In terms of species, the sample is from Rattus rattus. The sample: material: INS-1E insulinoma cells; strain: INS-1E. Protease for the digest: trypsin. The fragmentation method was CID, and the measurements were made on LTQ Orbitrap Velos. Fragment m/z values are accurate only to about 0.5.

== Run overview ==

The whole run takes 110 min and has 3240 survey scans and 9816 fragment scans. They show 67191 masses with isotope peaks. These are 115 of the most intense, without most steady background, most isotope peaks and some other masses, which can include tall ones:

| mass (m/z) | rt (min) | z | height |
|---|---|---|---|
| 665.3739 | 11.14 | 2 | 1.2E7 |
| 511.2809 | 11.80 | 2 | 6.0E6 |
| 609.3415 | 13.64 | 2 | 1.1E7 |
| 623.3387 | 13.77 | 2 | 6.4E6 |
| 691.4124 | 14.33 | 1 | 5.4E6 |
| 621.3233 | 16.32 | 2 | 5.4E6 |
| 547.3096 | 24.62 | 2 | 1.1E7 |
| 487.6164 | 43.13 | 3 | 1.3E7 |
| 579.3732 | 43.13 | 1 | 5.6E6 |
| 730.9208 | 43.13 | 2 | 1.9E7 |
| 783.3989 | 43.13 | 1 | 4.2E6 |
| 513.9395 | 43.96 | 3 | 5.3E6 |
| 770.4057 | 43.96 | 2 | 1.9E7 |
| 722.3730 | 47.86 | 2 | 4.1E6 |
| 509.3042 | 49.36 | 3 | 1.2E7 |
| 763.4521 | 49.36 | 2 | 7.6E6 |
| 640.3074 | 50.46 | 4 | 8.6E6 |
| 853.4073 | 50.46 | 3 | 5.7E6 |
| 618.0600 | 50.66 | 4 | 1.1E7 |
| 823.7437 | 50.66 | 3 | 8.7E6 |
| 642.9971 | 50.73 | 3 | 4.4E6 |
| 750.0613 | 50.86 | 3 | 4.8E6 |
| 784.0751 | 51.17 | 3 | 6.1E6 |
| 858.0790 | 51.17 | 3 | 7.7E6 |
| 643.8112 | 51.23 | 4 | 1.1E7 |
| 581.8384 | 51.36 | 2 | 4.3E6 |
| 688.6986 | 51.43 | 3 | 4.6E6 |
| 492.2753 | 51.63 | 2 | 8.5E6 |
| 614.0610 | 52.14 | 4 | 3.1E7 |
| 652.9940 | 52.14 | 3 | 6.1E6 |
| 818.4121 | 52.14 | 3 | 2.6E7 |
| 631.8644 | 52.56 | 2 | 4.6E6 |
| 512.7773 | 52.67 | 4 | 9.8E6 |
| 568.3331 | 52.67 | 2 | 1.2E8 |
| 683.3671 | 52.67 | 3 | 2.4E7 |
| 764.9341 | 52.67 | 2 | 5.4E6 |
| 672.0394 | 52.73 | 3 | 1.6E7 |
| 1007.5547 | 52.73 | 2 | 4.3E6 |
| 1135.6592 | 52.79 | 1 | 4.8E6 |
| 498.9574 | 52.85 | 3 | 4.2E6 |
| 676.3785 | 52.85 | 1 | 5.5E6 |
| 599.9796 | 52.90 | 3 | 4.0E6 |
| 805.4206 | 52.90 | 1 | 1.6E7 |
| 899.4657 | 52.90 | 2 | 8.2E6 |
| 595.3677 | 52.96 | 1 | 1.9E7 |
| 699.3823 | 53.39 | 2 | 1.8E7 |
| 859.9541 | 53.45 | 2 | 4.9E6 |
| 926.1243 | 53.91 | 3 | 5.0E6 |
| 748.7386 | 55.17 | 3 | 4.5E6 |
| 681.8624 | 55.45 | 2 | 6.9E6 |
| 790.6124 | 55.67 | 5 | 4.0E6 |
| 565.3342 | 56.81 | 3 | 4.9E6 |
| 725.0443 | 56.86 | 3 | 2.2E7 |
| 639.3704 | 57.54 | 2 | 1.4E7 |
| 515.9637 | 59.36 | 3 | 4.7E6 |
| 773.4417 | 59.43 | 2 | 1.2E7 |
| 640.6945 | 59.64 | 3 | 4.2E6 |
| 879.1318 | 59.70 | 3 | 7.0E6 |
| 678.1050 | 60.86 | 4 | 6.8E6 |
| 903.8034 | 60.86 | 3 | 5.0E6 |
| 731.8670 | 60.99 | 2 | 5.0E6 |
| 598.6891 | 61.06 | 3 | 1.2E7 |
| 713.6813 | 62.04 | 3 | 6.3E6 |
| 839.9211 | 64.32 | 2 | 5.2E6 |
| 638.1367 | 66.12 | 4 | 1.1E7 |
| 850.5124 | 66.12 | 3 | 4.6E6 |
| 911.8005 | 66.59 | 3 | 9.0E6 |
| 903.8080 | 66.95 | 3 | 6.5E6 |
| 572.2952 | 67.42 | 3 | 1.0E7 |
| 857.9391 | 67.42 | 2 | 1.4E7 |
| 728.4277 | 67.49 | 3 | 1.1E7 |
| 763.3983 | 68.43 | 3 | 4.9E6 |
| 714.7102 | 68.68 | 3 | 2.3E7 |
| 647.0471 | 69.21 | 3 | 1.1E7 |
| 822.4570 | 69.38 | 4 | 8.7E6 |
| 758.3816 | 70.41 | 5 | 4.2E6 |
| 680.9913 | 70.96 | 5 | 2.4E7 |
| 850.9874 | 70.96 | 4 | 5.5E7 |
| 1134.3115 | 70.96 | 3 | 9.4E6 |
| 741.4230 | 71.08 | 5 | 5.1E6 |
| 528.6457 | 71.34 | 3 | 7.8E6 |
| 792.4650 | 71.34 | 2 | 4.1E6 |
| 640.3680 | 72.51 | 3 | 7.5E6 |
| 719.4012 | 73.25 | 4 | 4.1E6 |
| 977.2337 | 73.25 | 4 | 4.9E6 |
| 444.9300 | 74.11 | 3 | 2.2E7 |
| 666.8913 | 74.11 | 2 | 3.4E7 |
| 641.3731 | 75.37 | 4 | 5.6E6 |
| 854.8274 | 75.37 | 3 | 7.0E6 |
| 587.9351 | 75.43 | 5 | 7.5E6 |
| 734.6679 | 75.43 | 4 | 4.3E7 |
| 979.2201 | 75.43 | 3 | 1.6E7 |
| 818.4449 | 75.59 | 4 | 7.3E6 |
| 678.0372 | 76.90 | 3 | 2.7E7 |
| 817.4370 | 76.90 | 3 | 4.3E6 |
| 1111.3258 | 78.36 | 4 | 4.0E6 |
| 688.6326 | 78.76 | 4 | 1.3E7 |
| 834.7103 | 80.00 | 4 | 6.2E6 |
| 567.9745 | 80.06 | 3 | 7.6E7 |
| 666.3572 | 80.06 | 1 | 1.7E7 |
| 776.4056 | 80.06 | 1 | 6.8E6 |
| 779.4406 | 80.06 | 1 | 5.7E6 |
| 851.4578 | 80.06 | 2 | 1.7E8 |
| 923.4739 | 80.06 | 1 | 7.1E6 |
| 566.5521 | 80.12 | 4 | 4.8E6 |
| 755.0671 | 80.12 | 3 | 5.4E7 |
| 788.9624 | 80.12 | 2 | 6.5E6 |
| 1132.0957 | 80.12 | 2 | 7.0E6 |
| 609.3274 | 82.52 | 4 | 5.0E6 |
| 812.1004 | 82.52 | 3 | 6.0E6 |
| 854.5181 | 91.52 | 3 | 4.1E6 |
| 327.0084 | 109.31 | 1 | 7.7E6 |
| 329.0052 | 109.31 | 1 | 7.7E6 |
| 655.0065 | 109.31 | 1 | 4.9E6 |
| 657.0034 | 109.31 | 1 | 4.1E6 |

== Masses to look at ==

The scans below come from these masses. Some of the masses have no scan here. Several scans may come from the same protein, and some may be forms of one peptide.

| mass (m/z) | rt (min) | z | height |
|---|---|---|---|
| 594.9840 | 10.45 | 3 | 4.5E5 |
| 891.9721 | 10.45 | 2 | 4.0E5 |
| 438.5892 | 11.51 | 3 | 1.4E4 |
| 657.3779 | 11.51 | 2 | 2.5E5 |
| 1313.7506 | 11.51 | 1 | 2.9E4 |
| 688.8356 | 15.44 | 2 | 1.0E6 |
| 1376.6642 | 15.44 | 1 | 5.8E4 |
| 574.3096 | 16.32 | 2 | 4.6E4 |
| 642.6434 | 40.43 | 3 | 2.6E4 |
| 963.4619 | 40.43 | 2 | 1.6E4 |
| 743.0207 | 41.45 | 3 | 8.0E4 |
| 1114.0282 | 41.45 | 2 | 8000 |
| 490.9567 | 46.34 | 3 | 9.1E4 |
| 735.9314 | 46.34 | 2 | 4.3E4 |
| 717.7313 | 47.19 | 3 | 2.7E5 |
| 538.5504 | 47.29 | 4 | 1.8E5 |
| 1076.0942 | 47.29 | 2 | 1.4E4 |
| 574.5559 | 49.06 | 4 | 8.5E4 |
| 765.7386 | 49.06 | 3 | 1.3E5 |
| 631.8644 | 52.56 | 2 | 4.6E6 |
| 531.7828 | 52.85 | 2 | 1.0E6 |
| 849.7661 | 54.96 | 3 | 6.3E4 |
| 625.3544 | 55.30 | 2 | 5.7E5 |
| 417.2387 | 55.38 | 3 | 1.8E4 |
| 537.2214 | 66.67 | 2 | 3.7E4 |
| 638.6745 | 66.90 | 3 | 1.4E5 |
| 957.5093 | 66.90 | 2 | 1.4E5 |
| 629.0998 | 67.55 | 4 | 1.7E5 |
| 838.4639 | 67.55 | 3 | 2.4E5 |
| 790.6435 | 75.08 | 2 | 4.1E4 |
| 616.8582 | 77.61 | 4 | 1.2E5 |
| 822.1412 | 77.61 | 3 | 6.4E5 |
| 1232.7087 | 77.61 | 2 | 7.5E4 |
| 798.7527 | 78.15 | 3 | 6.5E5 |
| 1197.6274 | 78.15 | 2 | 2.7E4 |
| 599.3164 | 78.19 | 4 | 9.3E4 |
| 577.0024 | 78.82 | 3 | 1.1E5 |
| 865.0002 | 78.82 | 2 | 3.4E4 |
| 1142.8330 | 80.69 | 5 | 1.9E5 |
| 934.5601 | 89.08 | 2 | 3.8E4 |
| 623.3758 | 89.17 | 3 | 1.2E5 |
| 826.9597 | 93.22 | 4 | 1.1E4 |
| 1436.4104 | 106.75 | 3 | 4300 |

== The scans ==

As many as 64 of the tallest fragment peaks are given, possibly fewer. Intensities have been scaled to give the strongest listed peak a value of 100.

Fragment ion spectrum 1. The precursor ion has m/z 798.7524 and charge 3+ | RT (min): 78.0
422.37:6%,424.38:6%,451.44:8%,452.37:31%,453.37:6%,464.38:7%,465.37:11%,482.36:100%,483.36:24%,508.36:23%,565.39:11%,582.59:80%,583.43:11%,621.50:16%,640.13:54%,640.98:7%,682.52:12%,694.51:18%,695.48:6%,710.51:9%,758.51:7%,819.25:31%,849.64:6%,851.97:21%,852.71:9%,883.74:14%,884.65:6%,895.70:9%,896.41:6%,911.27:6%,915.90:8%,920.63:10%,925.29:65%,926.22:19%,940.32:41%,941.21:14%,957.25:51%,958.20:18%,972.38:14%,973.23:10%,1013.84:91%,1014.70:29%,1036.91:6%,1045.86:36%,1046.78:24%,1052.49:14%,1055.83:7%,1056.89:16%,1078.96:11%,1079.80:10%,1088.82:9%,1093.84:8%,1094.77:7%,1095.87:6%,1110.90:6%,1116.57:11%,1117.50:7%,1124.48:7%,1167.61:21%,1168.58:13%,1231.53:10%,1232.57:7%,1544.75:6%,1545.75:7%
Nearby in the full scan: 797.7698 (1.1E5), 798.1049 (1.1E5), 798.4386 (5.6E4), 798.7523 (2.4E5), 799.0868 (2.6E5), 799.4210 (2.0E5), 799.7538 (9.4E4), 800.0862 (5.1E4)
Proposed sequence: [iTRAQ8plex]-FLEM[Oxidation]C[Carbamidomethyl]DDLLARVEPPLR - 0.99
Labelled peaks:
482.36	y4
710.51	y6
582.59	y10^2+
640.13	y11^2+
915.90	y15^2+
972.38	y16^2+
452.37	b1
565.39	b2
694.51	b3
1116.57	b6
1231.53	b7
957.25	b13^2+
1110.90	b16^2+
464.38	y4-H2O
849.64	y7-NH3
920.63	y8-NH3
883.74	b12-H2O^2+
424.38	a1
465.37	y4-NH3 or y12^3+
453.37	b1 isotope
483.36	y4 isotope
695.48	b3 isotope
1117.50	b6 isotope
1232.57	b7 isotope

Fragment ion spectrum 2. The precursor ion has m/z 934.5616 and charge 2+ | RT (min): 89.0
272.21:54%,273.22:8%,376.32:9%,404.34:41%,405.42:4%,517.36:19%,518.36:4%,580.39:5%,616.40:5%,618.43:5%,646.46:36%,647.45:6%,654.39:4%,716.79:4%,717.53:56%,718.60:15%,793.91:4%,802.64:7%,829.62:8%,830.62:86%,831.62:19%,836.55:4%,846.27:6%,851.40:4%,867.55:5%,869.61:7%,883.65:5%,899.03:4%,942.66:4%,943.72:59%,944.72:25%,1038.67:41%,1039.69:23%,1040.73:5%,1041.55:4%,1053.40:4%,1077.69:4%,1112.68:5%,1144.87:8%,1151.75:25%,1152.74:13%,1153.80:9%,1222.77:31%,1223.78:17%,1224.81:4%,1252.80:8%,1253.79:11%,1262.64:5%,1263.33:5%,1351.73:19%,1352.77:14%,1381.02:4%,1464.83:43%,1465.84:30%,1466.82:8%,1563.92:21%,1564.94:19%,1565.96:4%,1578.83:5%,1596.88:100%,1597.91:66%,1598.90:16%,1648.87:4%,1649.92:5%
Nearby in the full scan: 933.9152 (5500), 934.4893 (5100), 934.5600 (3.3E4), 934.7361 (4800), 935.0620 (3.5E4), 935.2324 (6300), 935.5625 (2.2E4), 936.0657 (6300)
Proposed sequence: [iTRAQ8plex]-VLEAILPLVQTDPR - 0.99
Labelled peaks:
272.21	y2
616.40	y5
1038.67	y9
1151.75	y10
1222.77	y11
1351.73	y12
1464.83	y13
404.34	b1
517.36	b2
646.46	b3
717.53	b4
830.62	b5
943.72	b6
1040.73	b7
1153.80	b8
1252.80	b9
1381.02	b10
1596.88	b12
376.32	a1
618.43	a3
802.64	a5
405.42	b1 isotope
518.36	b2 isotope
647.45	b3 isotope
718.60	b4 isotope
831.62	b5 isotope
944.72	b6 isotope
1039.69	y9 isotope
1041.55	b7 isotope
1152.74	y10 isotope
1223.78	y11 isotope
1352.77	y12 isotope
1465.84	y13 isotope
1597.91	b12 isotope

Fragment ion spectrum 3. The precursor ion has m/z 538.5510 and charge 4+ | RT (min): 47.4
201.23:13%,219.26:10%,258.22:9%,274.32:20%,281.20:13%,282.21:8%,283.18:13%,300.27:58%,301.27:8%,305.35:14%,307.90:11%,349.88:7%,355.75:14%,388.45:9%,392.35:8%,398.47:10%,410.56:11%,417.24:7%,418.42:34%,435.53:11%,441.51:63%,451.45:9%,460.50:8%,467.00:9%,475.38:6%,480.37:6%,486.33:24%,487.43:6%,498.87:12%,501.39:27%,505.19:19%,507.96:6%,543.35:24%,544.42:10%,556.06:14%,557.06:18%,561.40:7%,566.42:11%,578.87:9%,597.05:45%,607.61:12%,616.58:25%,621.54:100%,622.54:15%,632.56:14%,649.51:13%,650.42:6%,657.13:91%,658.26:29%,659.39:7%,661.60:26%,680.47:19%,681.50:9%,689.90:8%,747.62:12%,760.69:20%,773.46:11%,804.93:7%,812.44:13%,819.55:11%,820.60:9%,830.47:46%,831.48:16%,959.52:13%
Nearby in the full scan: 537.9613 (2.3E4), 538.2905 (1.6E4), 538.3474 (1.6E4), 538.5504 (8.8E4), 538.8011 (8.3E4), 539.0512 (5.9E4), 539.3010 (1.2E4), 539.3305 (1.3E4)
Proposed sequence: [iTRAQ8plex]-LTLK[iTRAQ8plex]QEGDDGPDVR - 0.99
Labelled peaks:
274.32	y2
486.33	y4
543.35	y5
773.46	y7
830.47	y8
959.52	y9
480.37	y9^2+
760.69	y11^2+
418.42	b1
632.56	b3
597.05	b5^2+
661.60	b6^2+
689.90	b7^2+
747.62	b8^2+
804.93	b9^2+
501.39	b2-H2O
487.43	y4 isotope
831.48	y8 isotope

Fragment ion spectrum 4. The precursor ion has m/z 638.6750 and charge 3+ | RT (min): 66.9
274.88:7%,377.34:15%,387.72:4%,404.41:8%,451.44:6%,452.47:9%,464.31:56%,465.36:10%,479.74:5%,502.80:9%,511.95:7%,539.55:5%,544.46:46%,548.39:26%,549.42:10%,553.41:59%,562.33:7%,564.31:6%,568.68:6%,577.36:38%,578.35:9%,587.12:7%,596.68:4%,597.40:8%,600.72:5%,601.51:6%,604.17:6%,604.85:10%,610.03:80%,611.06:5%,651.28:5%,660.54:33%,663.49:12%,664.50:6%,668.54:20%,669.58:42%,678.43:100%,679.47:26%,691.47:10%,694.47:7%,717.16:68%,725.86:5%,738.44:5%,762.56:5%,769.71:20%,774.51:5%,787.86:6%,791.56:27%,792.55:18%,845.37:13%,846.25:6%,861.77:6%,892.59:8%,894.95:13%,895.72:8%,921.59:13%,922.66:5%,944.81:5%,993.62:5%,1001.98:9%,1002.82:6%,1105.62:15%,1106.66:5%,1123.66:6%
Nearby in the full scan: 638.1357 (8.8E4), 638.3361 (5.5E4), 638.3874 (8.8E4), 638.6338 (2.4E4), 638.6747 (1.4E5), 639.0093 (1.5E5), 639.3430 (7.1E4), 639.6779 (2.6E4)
Proposed sequence: [iTRAQ8plex]-VTDATETTITISW[Oxidation]R - 0.75
Labelled peaks:
377.34	y2
464.31	y3
577.36	y4
678.43	y5
791.56	y6
892.59	y7
993.62	y8
404.41	b1
691.47	b4
921.59	b6
511.95	b7^2+
1123.66	b8
669.58	b10^2+
769.71	b12^2+
502.80	b7-H2O^2+
610.03	b9-H2O^2+
660.54	b10-H2O^2+
717.16	b11-H2O^2+
663.49	a4
1105.62	b8-H2O or y9-NH3
465.36	y3 isotope
578.35	y4 isotope
679.47	y5 isotope
922.66	b6 isotope

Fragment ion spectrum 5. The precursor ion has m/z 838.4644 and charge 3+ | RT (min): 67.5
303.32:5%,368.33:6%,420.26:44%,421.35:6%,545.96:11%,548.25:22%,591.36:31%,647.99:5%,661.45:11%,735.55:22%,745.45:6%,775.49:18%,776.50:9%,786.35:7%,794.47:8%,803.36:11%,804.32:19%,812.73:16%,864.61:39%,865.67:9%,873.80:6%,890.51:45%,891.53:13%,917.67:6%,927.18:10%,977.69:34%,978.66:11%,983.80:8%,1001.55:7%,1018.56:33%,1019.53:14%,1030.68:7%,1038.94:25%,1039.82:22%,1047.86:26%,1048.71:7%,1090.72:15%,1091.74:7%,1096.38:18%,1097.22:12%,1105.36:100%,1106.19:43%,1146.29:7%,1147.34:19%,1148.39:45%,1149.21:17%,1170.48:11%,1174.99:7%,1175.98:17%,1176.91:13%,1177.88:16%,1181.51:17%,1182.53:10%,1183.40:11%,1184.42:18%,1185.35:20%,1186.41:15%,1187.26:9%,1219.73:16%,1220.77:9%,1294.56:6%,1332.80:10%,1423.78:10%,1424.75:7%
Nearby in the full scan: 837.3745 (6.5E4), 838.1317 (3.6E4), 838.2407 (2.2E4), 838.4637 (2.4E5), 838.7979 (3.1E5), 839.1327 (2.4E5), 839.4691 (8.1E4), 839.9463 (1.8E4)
Proposed sequence: [iTRAQ8plex]-DQLNDQYLELLEK[iTRAQ8plex]QR - 0.99
Labelled peaks:
303.32	y2
735.55	y3
368.33	y3^2+
864.61	y4
977.69	y5
1090.72	y6
545.96	y6^2+
1219.73	y7
1332.80	y8
812.73	y10^2+
927.18	y12^2+
983.80	y13^2+
1047.86	y14^2+
420.26	b1
548.25	b2
661.45	b3
775.49	b4
890.51	b5
1018.56	b6
1181.51	b7
591.36	b7^2+
1294.56	b8
647.99	b8^2+
1423.78	b9
1170.48	b14^2+
1001.55	b6-NH3
421.35	b1 isotope
776.50	b4 isotope
865.67	y4 isotope
891.53	b5 isotope
978.66	y5 isotope
1019.53	b6 isotope
1091.74	y6 isotope
1182.53	b7 isotope
1220.77	y7 isotope
1424.75	b9 isotope

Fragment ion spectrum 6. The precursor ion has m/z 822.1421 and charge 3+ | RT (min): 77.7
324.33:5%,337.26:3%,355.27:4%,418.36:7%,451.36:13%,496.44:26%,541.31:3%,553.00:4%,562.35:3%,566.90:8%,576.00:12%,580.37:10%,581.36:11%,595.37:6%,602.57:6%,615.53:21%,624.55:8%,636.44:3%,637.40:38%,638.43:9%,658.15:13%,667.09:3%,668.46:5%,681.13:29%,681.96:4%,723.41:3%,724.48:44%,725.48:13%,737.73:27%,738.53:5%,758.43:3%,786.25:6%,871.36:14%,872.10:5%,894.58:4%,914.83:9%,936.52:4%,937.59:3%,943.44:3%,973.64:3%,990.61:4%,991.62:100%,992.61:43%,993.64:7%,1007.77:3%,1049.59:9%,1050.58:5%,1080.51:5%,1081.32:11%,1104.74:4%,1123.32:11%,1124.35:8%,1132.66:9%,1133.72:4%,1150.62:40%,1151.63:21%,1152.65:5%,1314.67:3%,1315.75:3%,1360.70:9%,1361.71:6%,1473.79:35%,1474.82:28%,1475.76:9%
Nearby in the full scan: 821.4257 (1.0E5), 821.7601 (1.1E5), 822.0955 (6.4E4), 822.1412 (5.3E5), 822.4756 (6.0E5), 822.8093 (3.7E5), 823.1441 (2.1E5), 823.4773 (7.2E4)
Proposed sequence: [iTRAQ8plex]-IYPEEITPLLPAVSGEK[iTRAQ8plex] - 0.99
Labelled peaks:
451.36	y1
580.37	y2
637.40	y3
724.48	y4
894.58	y6
991.62	y7
496.44	y7^2+
1104.74	y8
553.00	y8^2+
1314.67	y10
658.15	y10^2+
418.36	b1
581.36	b2
936.52	b5
1049.59	b6
1150.62	b7
576.00	b7^2+
624.55	b8^2+
1360.70	b9
681.13	b9^2+
1473.79	b10
737.73	b10^2+
871.36	b13^2+
914.83	b14^2+
1007.77	b16^2+
562.35	y2-H2O
973.64	y7-H2O
1132.66	b7-H2O
615.53	b8-H2O^2+
638.43	y3 isotope
725.48	y4 isotope
937.59	b5 isotope
992.61	y7 isotope
1050.58	b6 isotope
1133.72	b7-H2O isotope
1151.63	b7 isotope
1361.71	b9 isotope
1474.82	b10 isotope

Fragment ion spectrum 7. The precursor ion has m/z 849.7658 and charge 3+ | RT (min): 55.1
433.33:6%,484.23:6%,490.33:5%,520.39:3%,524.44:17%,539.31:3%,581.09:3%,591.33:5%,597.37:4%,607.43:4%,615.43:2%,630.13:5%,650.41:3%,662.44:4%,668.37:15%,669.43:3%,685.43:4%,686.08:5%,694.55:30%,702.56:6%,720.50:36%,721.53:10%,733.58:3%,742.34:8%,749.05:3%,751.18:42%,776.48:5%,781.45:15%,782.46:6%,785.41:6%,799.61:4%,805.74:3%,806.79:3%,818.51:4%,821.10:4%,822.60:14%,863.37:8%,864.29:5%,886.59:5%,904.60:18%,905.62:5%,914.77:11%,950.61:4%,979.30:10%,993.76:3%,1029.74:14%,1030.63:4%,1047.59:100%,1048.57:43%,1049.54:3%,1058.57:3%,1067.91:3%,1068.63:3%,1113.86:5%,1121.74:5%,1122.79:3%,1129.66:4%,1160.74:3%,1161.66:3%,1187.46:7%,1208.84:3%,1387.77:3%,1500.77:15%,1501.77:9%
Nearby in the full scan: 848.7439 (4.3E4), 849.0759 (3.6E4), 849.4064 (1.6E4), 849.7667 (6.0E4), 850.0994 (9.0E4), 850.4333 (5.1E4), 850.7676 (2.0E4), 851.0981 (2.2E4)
Proposed sequence: [iTRAQ8plex]-QSSLPSPQEELPSSNATSVER - 0.99
Labelled peaks:
490.33	y4
591.33	y5
662.44	y6
776.48	y7
863.37	y8
950.61	y9
1047.59	y10
524.44	y10^2+
1160.74	y11
581.09	y11^2+
822.60	y15^2+
914.77	y17^2+
433.33	b1
520.39	b2
607.43	b3
720.50	b4
904.60	b6
1129.66	b8
1387.77	b10
694.55	b10^2+
1500.77	b11
751.18	b11^2+
979.30	b16^2+
1029.74	b17^2+
702.56	b4-H2O
685.43	b10-H2O^2+
742.34	b11-H2O^2+ or b11-NH3^2+
721.53	b4 isotope
864.29	y8 isotope
905.62	b6 isotope
1048.57	y10 isotope
1161.66	y11 isotope
1501.77	b11 isotope

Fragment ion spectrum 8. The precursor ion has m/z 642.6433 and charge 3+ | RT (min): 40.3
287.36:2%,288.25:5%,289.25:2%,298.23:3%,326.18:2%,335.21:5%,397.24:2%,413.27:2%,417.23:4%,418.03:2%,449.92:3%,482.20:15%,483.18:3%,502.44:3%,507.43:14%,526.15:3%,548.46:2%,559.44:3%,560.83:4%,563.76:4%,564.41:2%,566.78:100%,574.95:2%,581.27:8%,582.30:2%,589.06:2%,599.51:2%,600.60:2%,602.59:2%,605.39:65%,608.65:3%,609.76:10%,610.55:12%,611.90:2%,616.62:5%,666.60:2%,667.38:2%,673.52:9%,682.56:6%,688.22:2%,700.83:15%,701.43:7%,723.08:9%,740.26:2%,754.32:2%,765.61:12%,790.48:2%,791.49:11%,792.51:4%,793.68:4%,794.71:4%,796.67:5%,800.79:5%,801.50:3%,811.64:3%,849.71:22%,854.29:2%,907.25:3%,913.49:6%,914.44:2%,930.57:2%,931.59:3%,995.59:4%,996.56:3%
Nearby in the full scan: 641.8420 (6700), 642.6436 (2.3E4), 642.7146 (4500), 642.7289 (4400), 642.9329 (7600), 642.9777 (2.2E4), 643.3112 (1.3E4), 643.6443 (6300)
Proposed sequence: [Acetyl]-ADPAEC[Carbamidomethyl]NIK[iTRAQ8plex]VM[Oxidation]C[Carbamidomethyl]R - 0.99
Labelled peaks:
335.21	y2
482.20	y3
581.27	y4
507.43	y5^2+
700.83	y8^2+
765.61	y9^2+
849.71	y11^2+
566.78	y11^3+
605.39	y12^3+
397.24	b4
526.15	b5
913.49	b8
673.52	b9^2+
723.08	b10^2+
796.67	b11^2+
995.59	y5-H2O
298.23	a3
483.18	y3 isotope
582.30	y4 isotope
914.44	b8 isotope

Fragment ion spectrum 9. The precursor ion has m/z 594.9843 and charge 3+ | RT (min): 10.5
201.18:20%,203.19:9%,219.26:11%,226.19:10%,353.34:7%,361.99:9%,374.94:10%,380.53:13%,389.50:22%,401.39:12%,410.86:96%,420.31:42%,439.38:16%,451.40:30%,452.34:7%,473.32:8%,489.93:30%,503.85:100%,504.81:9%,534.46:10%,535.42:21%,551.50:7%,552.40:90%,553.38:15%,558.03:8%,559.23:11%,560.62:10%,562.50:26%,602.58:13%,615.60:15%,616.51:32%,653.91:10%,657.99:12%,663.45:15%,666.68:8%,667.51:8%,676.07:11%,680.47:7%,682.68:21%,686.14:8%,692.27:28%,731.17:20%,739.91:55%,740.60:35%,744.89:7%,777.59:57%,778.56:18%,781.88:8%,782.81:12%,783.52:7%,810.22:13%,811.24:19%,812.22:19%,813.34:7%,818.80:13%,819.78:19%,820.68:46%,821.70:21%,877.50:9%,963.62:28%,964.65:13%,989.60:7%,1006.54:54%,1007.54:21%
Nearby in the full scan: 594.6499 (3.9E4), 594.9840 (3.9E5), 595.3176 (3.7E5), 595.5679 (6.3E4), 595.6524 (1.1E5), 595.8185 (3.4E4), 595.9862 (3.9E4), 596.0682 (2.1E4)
Proposed sequence: [iTRAQ8plex]-DREDGEPQTK[iTRAQ8plex] - 0.99
Labelled peaks:
451.40	y1
226.19	y1^2+
552.40	y2
680.47	y3
777.59	y4
389.50	y4^2+
963.62	y6
682.68	y9^2+
420.31	b1
353.34	b3^2+
410.86	b4^2+
877.50	b5
439.38	b5^2+
1006.54	b6
503.85	b6^2+
616.51	b8^2+
534.46	y2-H2O
535.42	y2-NH3
663.45	y3-NH3
473.32	y6-H2O^2+
989.60	b6-NH3
657.99	b9-H2O^2+
452.34	y1 isotope
553.38	y2 isotope
778.56	y4 isotope
964.65	y6 isotope
1007.54	b6 isotope

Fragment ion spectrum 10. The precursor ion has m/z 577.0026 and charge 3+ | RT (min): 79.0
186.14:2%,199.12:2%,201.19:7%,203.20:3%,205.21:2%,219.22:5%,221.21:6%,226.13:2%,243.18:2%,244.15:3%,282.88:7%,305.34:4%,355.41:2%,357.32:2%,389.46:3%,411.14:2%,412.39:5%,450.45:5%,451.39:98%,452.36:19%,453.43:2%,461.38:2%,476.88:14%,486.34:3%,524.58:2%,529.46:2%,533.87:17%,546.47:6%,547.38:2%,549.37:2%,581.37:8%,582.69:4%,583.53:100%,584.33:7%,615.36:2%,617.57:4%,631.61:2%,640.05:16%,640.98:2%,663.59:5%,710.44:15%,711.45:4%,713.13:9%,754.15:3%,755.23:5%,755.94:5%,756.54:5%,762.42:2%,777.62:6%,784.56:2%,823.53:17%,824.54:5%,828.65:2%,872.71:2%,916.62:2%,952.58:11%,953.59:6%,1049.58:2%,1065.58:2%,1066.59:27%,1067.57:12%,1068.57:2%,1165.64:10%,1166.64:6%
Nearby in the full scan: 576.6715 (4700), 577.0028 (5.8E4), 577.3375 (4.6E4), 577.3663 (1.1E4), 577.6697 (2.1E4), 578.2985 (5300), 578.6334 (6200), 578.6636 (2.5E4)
Proposed sequence: [iTRAQ8plex]-FEELENVLK[iTRAQ8plex] - 0.99
Labelled peaks:
451.39	y1
282.88	y2^2+
663.59	y3
777.62	y4
389.46	y4^2+
581.37	b2
710.44	b3
823.53	b4
412.39	b4^2+
952.58	b5
476.88	b5^2+
1066.59	b6
533.87	b6^2+
1165.64	b7
583.53	b7^2+
640.05	b8^2+
546.47	y2-H2O
547.38	y2-H2O isotope
711.45	b3 isotope
824.54	b4 isotope
953.59	b5 isotope
1067.57	b6 isotope
1166.64	b7 isotope

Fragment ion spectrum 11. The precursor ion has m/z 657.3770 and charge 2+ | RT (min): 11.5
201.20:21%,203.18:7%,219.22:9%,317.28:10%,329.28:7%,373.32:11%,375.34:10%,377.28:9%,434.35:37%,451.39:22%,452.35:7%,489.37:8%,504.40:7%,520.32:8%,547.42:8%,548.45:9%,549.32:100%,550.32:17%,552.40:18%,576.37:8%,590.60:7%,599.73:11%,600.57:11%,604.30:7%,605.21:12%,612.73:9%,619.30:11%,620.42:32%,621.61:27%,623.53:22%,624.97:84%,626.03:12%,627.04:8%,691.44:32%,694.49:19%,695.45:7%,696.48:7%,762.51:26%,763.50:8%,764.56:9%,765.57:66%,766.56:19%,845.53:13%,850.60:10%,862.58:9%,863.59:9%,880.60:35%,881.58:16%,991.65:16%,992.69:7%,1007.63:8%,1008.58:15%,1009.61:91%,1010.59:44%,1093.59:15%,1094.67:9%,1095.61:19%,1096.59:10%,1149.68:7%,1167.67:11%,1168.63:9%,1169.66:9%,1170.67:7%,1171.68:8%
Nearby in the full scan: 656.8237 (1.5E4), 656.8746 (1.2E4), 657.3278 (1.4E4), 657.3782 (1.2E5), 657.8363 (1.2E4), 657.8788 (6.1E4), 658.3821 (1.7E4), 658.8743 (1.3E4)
Proposed sequence: [iTRAQ8plex]-EDAAATK[iTRAQ8plex] - 0.99
Labelled peaks:
451.39	y1
552.40	y2
623.53	y3
694.49	y4
765.57	y5
880.60	y6
434.35	b1
549.32	b2
620.42	b3
691.44	b4
762.51	b5
862.58	y6-H2O
845.53	b6-H2O
863.59	b6 or y6-NH3
452.35	y1 isotope
550.32	b2 isotope
695.45	y4 isotope
763.50	b5 isotope
766.56	y5 isotope
881.58	y6 isotope

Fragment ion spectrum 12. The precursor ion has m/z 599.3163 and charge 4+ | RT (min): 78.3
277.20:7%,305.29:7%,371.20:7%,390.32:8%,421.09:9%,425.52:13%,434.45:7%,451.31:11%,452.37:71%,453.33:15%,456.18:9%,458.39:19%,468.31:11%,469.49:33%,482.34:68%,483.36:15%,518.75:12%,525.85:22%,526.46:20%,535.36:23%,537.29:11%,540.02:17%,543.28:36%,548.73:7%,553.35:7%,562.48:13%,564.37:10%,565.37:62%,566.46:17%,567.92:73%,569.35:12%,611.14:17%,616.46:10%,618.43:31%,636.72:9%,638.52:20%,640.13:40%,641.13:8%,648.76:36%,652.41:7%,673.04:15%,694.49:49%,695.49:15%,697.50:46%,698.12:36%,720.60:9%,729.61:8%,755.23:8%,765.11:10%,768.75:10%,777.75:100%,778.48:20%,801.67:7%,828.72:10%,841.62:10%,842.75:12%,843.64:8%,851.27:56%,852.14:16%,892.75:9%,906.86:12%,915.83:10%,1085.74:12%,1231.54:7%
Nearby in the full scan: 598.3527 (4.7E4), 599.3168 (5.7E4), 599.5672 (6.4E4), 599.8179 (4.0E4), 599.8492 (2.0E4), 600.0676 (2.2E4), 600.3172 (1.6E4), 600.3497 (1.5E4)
The same neutral mass as scan 1, at another charge and at about the same time. The peaks in common include scan 1's b1, b2, b3, b7, y4, y11^2+ and y15^2+.
Proposed sequence: [iTRAQ8plex]-FLEM[Oxidation]C[Carbamidomethyl]DDLLARVEPPLR - 0.99
Labelled peaks:
482.34	y4
469.49	y8^2+
525.85	y9^2+
640.13	y11^2+
697.50	y12^2+
777.75	y13^2+
518.75	y13^3+
851.27	y14^2+
567.92	y14^3+
915.83	y15^2+
648.76	y16^3+
452.37	b1
565.37	b2
694.49	b3
841.62	b4
1231.54	b7
673.04	b8^2+
729.61	b9^2+
765.11	b10^2+
892.75	b12^2+
720.60	b9-H2O^2+
537.29	a2
453.33	b1 isotope
483.36	y4 isotope
566.46	b2 isotope
695.49	b3 isotope

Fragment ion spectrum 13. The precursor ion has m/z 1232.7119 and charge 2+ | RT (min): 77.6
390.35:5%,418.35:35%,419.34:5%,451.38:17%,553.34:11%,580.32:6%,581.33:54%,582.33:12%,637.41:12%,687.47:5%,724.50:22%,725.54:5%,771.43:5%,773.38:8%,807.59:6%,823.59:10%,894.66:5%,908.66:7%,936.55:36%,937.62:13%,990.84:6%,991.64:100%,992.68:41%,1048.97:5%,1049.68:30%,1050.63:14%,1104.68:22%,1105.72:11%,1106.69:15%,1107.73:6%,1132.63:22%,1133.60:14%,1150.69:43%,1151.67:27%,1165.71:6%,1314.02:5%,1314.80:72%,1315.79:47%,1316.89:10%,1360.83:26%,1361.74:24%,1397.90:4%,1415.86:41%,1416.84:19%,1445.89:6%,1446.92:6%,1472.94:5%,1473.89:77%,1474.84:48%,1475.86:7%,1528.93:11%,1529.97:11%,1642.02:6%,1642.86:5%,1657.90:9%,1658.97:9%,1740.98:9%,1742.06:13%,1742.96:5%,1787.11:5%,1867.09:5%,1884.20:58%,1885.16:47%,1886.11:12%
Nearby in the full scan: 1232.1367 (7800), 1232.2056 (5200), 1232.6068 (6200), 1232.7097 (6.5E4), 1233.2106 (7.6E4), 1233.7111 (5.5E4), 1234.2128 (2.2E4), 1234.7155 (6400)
The same neutral mass as scan 6, at another charge and at about the same time. Shared peaks include scan 6's y1, y2, y3, y4, y6, y7, y8 and y10.
Proposed sequence: [iTRAQ8plex]-IYPEEITPLLPAVSGEK[iTRAQ8plex] - 0.99
Labelled peaks:
451.38	y1
580.32	y2
637.41	y3
724.50	y4
823.59	y5
894.66	y6
991.64	y7
1104.68	y8
1314.80	y10
1415.86	y11
1528.93	y12
1657.90	y13
1787.11	y14
1884.20	y15
418.35	b1
581.33	b2
807.59	b4
936.55	b5
1049.68	b6
1150.69	b7
1360.83	b9
1473.89	b10
1642.02	b12
1740.98	b13
1397.90	y11-H2O
1132.63	b7-H2O
390.35	a1
553.34	a2
908.66	a5
1445.89	a10
419.34	b1 isotope
582.33	b2 isotope
725.54	y4 isotope
937.62	b5 isotope
992.68	y7 isotope
1050.63	b6 isotope
1105.72	y8 isotope
1133.60	b7-H2O isotope
1151.67	b7 isotope
1315.79	y10 isotope
1361.74	b9 isotope
1416.84	y11 isotope
1474.84	b10 isotope
1529.97	y12 isotope
1642.86	b12 isotope
1658.97	y13 isotope

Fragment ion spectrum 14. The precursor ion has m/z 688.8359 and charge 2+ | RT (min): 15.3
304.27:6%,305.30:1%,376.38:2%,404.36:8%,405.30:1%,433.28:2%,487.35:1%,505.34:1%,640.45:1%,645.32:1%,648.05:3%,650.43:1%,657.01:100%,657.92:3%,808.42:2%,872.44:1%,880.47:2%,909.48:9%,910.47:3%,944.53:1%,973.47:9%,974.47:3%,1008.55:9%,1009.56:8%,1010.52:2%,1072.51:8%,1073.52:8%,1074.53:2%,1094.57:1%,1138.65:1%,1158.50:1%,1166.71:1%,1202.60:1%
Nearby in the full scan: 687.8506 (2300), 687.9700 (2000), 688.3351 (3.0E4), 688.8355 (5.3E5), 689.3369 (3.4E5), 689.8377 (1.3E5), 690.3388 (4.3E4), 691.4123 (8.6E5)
Proposed sequence: [iTRAQ8plex]-VTYM[Oxidation]EEER - 0.99
Labelled peaks:
304.27	y2
433.28	y3
973.47	y7
404.36	b1
944.53	b5
1202.60	b7
650.43	b3-H2O
376.38	a1
640.45	a3
405.30	b1 isotope
974.47	y7 isotope

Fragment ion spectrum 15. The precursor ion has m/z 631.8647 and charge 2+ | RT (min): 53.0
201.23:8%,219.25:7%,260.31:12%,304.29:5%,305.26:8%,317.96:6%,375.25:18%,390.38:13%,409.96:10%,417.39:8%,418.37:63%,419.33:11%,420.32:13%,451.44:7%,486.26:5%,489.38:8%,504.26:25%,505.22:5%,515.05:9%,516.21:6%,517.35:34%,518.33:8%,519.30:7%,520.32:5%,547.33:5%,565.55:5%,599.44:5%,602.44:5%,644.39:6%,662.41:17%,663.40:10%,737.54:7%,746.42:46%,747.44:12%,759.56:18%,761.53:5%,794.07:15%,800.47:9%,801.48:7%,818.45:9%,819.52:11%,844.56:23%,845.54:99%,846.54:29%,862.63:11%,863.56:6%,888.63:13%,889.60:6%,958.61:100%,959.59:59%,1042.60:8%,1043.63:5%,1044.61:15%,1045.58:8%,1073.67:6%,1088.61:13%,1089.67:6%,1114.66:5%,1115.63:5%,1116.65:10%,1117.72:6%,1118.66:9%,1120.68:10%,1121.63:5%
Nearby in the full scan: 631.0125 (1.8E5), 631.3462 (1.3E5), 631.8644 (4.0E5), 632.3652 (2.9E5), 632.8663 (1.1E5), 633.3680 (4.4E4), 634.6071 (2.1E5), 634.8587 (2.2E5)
Proposed sequence: none found

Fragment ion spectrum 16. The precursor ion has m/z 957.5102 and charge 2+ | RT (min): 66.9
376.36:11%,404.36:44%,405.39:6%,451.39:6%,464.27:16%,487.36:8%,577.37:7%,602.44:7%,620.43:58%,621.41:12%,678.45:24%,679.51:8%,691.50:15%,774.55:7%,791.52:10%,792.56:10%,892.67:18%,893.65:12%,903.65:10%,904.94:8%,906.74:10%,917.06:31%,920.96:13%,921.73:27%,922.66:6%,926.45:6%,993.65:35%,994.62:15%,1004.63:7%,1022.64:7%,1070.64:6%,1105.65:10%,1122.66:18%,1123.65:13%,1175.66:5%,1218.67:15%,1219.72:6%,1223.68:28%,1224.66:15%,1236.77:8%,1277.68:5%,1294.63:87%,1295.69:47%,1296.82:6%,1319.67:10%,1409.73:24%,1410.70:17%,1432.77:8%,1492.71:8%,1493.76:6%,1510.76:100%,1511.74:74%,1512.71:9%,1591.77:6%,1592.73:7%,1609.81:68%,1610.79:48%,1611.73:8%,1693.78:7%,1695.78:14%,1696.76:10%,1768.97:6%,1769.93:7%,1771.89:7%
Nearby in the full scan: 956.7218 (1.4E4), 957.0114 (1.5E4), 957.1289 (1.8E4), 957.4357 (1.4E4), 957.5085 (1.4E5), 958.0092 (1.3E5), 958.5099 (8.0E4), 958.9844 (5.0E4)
Proposed sequence: [iTRAQ8plex]-VTDATETTITISW[Oxidation]R - 0.70
Labelled peaks:
464.27	y3
577.37	y4
678.45	y5
791.52	y6
892.67	y7
993.65	y8
1122.66	y9
1223.68	y10
1294.63	y11
1409.73	y12
1510.76	y13
404.36	b1
620.43	b3
691.50	b4
792.56	b5
921.73	b6
1022.64	b7
1123.65	b8
1236.77	b9
1277.68	y11-NH3
1492.71	y13-H2O
487.36	b2-H2O
602.44	b3-H2O
903.65	b6-H2O
1004.63	b7-H2O
1218.67	b9-H2O
1432.77	b11-H2O
376.36	a1
1105.65	b8-H2O or y9-NH3
405.39	b1 isotope
621.41	b3 isotope
679.51	y5 isotope
893.65	y7 isotope
922.66	b6 isotope
994.62	y8 isotope
1224.66	y10 isotope
1295.69	y11 isotope
1410.70	y12 isotope
1511.74	y13 isotope

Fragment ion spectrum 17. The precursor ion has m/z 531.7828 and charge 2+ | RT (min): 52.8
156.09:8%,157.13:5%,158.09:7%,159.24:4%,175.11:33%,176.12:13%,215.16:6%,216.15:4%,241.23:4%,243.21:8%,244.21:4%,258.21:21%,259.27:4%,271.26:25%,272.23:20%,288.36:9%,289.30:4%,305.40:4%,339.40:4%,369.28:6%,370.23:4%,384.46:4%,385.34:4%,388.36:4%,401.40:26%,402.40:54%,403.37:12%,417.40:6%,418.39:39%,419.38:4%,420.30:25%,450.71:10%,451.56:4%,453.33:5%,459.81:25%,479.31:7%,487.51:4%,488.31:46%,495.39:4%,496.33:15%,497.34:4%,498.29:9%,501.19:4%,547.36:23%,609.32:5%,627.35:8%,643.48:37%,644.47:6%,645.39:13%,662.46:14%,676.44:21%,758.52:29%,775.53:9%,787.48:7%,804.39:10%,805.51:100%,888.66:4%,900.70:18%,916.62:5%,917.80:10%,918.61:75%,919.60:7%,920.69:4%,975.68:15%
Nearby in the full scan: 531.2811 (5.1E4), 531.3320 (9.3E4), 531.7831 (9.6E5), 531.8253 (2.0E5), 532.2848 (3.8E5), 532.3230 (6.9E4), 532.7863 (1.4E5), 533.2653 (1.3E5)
Proposed sequence: unassigned

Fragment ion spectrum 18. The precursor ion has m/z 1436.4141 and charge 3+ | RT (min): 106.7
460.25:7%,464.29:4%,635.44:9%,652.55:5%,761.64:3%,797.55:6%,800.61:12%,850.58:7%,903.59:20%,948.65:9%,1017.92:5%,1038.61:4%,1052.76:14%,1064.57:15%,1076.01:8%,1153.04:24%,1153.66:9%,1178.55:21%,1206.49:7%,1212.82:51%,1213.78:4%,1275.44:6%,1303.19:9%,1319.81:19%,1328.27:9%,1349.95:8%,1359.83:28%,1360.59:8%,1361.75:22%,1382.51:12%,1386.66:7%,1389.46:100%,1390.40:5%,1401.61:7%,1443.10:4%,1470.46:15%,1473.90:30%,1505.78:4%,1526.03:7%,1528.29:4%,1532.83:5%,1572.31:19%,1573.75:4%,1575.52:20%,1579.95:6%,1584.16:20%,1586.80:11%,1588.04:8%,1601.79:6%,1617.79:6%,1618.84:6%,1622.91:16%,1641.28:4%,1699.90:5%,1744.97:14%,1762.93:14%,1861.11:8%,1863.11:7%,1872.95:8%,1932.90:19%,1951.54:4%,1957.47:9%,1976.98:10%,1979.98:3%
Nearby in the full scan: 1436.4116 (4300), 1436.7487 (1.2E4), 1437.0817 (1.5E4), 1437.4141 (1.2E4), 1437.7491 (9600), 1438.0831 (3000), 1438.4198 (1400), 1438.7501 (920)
Proposed sequence: unassigned

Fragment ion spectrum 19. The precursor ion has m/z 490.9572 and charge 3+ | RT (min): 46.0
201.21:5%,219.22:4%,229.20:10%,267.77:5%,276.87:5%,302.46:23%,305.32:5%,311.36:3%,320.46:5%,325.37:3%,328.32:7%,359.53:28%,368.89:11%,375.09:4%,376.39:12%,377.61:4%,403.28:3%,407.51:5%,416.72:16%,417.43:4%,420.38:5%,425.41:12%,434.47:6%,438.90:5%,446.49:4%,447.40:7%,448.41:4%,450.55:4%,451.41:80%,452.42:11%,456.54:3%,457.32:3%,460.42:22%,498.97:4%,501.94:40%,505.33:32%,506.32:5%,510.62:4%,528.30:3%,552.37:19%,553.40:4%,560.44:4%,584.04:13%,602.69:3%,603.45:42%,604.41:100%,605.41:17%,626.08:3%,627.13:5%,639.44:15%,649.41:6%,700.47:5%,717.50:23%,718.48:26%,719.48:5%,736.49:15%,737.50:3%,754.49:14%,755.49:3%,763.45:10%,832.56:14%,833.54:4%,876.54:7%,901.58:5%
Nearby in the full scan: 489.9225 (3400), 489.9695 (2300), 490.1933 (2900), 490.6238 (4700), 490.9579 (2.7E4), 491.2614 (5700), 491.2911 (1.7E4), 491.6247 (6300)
Proposed sequence: [iTRAQ8plex]-AEVLDSTK[iTRAQ8plex] - 0.99
Labelled peaks:
451.41	y1
552.37	y2
639.44	y3
754.49	y4
376.39	b1
505.33	b2
604.41	b3
717.50	b4
359.53	b4^2+
832.56	b5
416.72	b5^2+
460.42	b6^2+
736.49	y4-H2O
368.89	y4-H2O^2+
425.41	y5-H2O^2+
901.58	b6-H2O
501.94	b7-H2O^2+
452.42	y1 isotope
506.32	b2 isotope
553.40	y2 isotope
605.41	b3 isotope
737.50	y4-H2O isotope
755.49	y4 isotope
833.54	b5 isotope

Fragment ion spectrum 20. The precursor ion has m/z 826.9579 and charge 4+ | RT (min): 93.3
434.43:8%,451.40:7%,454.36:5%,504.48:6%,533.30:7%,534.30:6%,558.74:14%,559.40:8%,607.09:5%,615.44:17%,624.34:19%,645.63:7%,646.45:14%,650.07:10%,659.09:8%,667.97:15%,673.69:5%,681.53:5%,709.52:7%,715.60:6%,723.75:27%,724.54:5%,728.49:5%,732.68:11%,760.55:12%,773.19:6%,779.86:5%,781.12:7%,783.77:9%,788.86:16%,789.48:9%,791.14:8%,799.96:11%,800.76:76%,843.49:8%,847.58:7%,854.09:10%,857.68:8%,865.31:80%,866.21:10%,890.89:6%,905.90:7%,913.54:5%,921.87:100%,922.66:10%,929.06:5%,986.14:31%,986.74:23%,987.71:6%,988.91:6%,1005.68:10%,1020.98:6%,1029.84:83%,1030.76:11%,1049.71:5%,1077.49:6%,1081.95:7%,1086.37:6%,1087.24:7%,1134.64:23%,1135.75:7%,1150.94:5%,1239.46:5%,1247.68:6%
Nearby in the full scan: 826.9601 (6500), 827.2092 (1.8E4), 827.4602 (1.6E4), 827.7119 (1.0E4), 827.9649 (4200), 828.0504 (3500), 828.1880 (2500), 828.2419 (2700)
Proposed sequence: [iTRAQ8plex]-EVLNSGTELSEIEPNVFLRPFLEVIR - 0.99
Labelled peaks:
800.76	y13^2+
865.31	y14^2+
921.87	y15^2+
986.14	y16^2+
1086.37	y18^2+
1150.94	y19^2+
434.43	b1
646.45	b3
760.55	b4
847.58	b5
1005.68	b7
1134.64	b8
1247.68	b9
667.97	b10^2+
732.68	b11^2+ or a4
1029.84	y17^2+ or y8
1135.75	b8 isotope

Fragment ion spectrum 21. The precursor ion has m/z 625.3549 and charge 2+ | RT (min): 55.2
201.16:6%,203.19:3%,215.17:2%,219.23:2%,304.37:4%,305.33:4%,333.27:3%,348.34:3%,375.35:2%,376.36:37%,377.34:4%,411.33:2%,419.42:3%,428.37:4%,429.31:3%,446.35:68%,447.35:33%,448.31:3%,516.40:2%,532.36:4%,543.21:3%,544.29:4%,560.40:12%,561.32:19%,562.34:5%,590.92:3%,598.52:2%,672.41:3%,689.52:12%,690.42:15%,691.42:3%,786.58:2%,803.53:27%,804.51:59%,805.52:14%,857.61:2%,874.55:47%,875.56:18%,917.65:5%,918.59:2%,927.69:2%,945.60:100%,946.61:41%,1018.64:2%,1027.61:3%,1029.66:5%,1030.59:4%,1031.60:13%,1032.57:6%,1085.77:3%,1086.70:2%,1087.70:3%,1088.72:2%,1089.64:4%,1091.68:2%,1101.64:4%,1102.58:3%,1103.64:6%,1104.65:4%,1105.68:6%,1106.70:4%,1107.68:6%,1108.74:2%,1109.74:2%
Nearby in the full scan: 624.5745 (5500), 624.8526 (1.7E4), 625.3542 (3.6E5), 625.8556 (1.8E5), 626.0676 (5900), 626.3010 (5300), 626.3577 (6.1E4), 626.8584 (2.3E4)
Proposed sequence: [iTRAQ8plex]-AALEDLTGR - 0.99
Labelled peaks:
333.27	y3
446.35	y4
561.32	y5
690.42	y6
803.53	y7
874.55	y8
376.36	b1
560.40	b3
689.52	b4
804.51	b5
917.65	b6
1018.64	b7
428.37	y4-H2O
544.29	y5-NH3
672.41	y6-H2O
348.34	a1
419.42	a2
532.36	a3
377.34	b1 isotope
562.34	y5 isotope
691.42	y6 isotope
805.52	b5 isotope
875.56	y8 isotope
918.59	b6 isotope

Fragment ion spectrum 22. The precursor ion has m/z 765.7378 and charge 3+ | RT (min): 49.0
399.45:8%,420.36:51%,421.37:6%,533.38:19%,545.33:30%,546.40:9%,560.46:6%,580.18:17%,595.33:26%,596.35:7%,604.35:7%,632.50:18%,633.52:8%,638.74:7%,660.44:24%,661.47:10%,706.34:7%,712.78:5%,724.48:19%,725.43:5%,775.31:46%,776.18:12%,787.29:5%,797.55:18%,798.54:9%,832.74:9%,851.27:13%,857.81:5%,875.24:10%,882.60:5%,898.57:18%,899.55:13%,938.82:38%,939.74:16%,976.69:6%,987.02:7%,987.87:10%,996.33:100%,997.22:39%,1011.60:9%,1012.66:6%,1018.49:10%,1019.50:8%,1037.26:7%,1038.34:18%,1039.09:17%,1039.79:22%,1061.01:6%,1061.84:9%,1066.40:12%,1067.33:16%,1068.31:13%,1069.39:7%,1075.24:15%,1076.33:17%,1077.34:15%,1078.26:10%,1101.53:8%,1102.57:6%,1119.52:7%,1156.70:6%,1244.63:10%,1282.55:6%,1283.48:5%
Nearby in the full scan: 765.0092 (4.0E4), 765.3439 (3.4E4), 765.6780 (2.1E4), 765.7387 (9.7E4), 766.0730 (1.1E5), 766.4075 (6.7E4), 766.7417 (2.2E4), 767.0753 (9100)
Proposed sequence: [iTRAQ8plex]-DLVDTQYK[iTRAQ8plex]EYQER - 0.99
Labelled peaks:
595.33	y4
1156.70	y6
660.44	y7^2+
775.31	y9^2+
832.74	y10^2+
938.82	y12^2+
420.36	b1
533.38	b2
632.50	b3
976.69	b6
851.27	b9^2+
996.33	b11^2+
1061.01	b12^2+
706.34	y5-H2O
724.48	y5 or y8^2+
421.37	b1 isotope
596.35	y4 isotope
633.52	b3 isotope

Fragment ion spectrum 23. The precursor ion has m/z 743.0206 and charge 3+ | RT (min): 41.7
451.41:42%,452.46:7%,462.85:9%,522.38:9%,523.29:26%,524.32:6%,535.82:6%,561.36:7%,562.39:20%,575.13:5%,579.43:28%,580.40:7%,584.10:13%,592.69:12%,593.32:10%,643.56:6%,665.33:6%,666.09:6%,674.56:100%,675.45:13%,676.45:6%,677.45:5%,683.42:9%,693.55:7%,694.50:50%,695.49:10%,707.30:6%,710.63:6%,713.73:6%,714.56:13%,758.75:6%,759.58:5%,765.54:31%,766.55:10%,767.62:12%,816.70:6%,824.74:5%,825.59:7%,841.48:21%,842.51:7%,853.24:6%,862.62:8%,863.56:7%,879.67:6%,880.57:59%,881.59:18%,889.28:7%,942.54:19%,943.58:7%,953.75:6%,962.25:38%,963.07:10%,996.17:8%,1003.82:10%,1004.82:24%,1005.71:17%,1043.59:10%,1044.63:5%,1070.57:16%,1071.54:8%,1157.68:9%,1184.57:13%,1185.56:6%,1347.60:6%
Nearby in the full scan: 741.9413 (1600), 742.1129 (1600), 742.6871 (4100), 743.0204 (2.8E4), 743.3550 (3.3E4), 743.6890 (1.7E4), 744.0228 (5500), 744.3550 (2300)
Proposed sequence: [iTRAQ8plex]-W[Dioxidation]C[Carbamidomethyl]GTTQNYDADQK[iTRAQ8plex] - 0.90
Labelled peaks:
451.41	y1
579.43	y2
694.50	y3
765.54	y4
880.57	y5
1043.59	y6
522.38	y6^2+
1157.68	y7
643.56	y8^2+
523.29	b1
683.42	b2
841.48	b4
942.54	b5
1070.57	b6
535.82	b6^2+
1184.57	b7
1347.60	b8
674.56	b8^2+
767.62	b10^2+
561.36	y2-H2O
562.39	y2-NH3
862.62	y5-H2O
584.10	b7-H2O^2+
452.46	y1 isotope
524.32	b1 isotope
580.40	y2 isotope
695.49	y3 isotope
766.55	y4 isotope
842.51	b4 isotope
881.59	y5 isotope
943.58	b5 isotope
1044.63	y6 isotope
1071.54	b6 isotope
1185.56	b7 isotope

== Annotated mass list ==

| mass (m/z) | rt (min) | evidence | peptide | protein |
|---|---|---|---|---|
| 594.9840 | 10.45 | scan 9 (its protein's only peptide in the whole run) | [iTRAQ8plex]-DREDGEPQTK[iTRAQ8plex] | Ccdc12 (rests on one peptide) |
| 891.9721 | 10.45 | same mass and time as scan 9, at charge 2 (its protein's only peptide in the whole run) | [iTRAQ8plex]-DREDGEPQTK[iTRAQ8plex] | Ccdc12 (rests on one peptide) |
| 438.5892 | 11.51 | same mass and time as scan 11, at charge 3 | [iTRAQ8plex]-EDAAATK[iTRAQ8plex] | Ktn1 |
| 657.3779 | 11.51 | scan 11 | [iTRAQ8plex]-EDAAATK[iTRAQ8plex] | Ktn1 |
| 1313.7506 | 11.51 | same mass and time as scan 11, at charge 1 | [iTRAQ8plex]-EDAAATK[iTRAQ8plex] | Ktn1 |
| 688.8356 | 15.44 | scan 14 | [iTRAQ8plex]-VTYM[Oxidation]EEER | Hspa4 |
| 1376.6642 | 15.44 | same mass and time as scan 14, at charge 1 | [iTRAQ8plex]-VTYM[Oxidation]EEER | Hspa4 |
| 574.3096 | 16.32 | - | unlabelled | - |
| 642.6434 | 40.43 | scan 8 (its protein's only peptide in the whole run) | [Acetyl]-ADPAEC[Carbamidomethyl]NIK[iTRAQ8plex]VM[Oxidation]C[Carbamidomethyl]R | Kif5b (rests on one peptide) |
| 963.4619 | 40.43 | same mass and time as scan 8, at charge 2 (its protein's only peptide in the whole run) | [Acetyl]-ADPAEC[Carbamidomethyl]NIK[iTRAQ8plex]VM[Oxidation]C[Carbamidomethyl]R | Kif5b (rests on one peptide) |
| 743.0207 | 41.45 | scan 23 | [iTRAQ8plex]-W[Dioxidation]C[Carbamidomethyl]GTTQNYDADQK[iTRAQ8plex] | Fn1 |
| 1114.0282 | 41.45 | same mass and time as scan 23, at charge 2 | [iTRAQ8plex]-W[Dioxidation]C[Carbamidomethyl]GTTQNYDADQK[iTRAQ8plex] | Fn1 |
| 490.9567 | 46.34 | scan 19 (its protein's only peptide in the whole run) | [iTRAQ8plex]-AEVLDSTK[iTRAQ8plex] | Uqcrfs1 (rests on one peptide) |
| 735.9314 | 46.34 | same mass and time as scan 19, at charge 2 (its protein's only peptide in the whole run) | [iTRAQ8plex]-AEVLDSTK[iTRAQ8plex] | Uqcrfs1 (rests on one peptide) |
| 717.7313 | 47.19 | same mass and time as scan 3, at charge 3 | [iTRAQ8plex]-LTLK[iTRAQ8plex]QEGDDGPDVR | Rapgef1 |
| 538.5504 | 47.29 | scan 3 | [iTRAQ8plex]-LTLK[iTRAQ8plex]QEGDDGPDVR | Rapgef1 |
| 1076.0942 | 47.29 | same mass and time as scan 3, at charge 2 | [iTRAQ8plex]-LTLK[iTRAQ8plex]QEGDDGPDVR | Rapgef1 |
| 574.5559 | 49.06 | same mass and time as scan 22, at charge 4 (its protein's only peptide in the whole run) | [iTRAQ8plex]-DLVDTQYK[iTRAQ8plex]EYQER | Wdfy3 (rests on one peptide) |
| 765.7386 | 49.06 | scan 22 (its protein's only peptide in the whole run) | [iTRAQ8plex]-DLVDTQYK[iTRAQ8plex]EYQER | Wdfy3 (rests on one peptide) |
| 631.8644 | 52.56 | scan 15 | unlabelled | - |
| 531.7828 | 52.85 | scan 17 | unlabelled | - |
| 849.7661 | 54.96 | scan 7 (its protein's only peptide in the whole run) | [iTRAQ8plex]-QSSLPSPQEELPSSNATSVER | Usp35 (rests on one peptide) |
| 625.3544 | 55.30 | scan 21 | [iTRAQ8plex]-AALEDLTGR | Ktn1 |
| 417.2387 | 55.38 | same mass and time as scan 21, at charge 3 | [iTRAQ8plex]-AALEDLTGR | Ktn1 |
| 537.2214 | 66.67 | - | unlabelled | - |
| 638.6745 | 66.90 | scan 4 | [iTRAQ8plex]-VTDATETTITISW[Oxidation]R (uncertain) | Fn1, if the peptide is right |
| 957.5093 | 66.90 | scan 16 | [iTRAQ8plex]-VTDATETTITISW[Oxidation]R (uncertain) | Fn1, if the peptide is right |
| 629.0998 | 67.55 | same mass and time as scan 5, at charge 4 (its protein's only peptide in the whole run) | [iTRAQ8plex]-DQLNDQYLELLEK[iTRAQ8plex]QR | Ccdc93 (rests on one peptide) |
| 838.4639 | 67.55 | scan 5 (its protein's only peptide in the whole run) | [iTRAQ8plex]-DQLNDQYLELLEK[iTRAQ8plex]QR | Ccdc93 (rests on one peptide) |
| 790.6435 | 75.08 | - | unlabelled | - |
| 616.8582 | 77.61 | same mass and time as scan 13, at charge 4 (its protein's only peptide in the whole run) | [iTRAQ8plex]-IYPEEITPLLPAVSGEK[iTRAQ8plex] | Ralgapa2 (rests on one peptide) |
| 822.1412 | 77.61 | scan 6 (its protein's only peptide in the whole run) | [iTRAQ8plex]-IYPEEITPLLPAVSGEK[iTRAQ8plex] | Ralgapa2 (rests on one peptide) |
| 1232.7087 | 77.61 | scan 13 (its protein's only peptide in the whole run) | [iTRAQ8plex]-IYPEEITPLLPAVSGEK[iTRAQ8plex] | Ralgapa2 (rests on one peptide) |
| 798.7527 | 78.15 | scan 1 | [iTRAQ8plex]-FLEM[Oxidation]C[Carbamidomethyl]DDLLARVEPPLR | Hspa4 |
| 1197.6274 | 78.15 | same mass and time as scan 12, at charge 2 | [iTRAQ8plex]-FLEM[Oxidation]C[Carbamidomethyl]DDLLARVEPPLR | Hspa4 |
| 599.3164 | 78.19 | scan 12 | [iTRAQ8plex]-FLEM[Oxidation]C[Carbamidomethyl]DDLLARVEPPLR | Hspa4 |
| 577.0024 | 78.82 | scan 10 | [iTRAQ8plex]-FEELENVLK[iTRAQ8plex] | Ktn1 |
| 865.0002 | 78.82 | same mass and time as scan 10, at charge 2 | [iTRAQ8plex]-FEELENVLK[iTRAQ8plex] | Ktn1 |
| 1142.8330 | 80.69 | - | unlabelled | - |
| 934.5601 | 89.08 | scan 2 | [iTRAQ8plex]-VLEAILPLVQTDPR | Rapgef1 |
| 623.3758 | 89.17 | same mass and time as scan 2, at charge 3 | [iTRAQ8plex]-VLEAILPLVQTDPR | Rapgef1 |
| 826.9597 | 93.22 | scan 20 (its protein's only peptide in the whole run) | [iTRAQ8plex]-EVLNSGTELSEIEPNVFLRPFLEVIR | Gbf1 (rests on one peptide) |
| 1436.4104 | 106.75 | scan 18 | unlabelled | - |

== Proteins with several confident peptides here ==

- Scans 1, 12 and 14: 2 peptides of Heat shock 70 kDa protein 4 (Hspa4, O88600, Rattus norvegicus). These scans cover residues 103-110 and 306-322 of its 840 residues.
- Scans 2 and 3: 2 peptides of CRK SH3-binding GNRP (Rapgef1, F1M8L9, Rattus norvegicus). These scans cover residues 148-161 and 856-869 of its 1256 residues.
- Scans 10, 11 and 21: 3 peptides of Kinectin 1 (Ktn1, A0A8I6A4W2, Rattus norvegicus). These scans cover residues 348-354, 883-891 and 903-911 of its 1325 residues.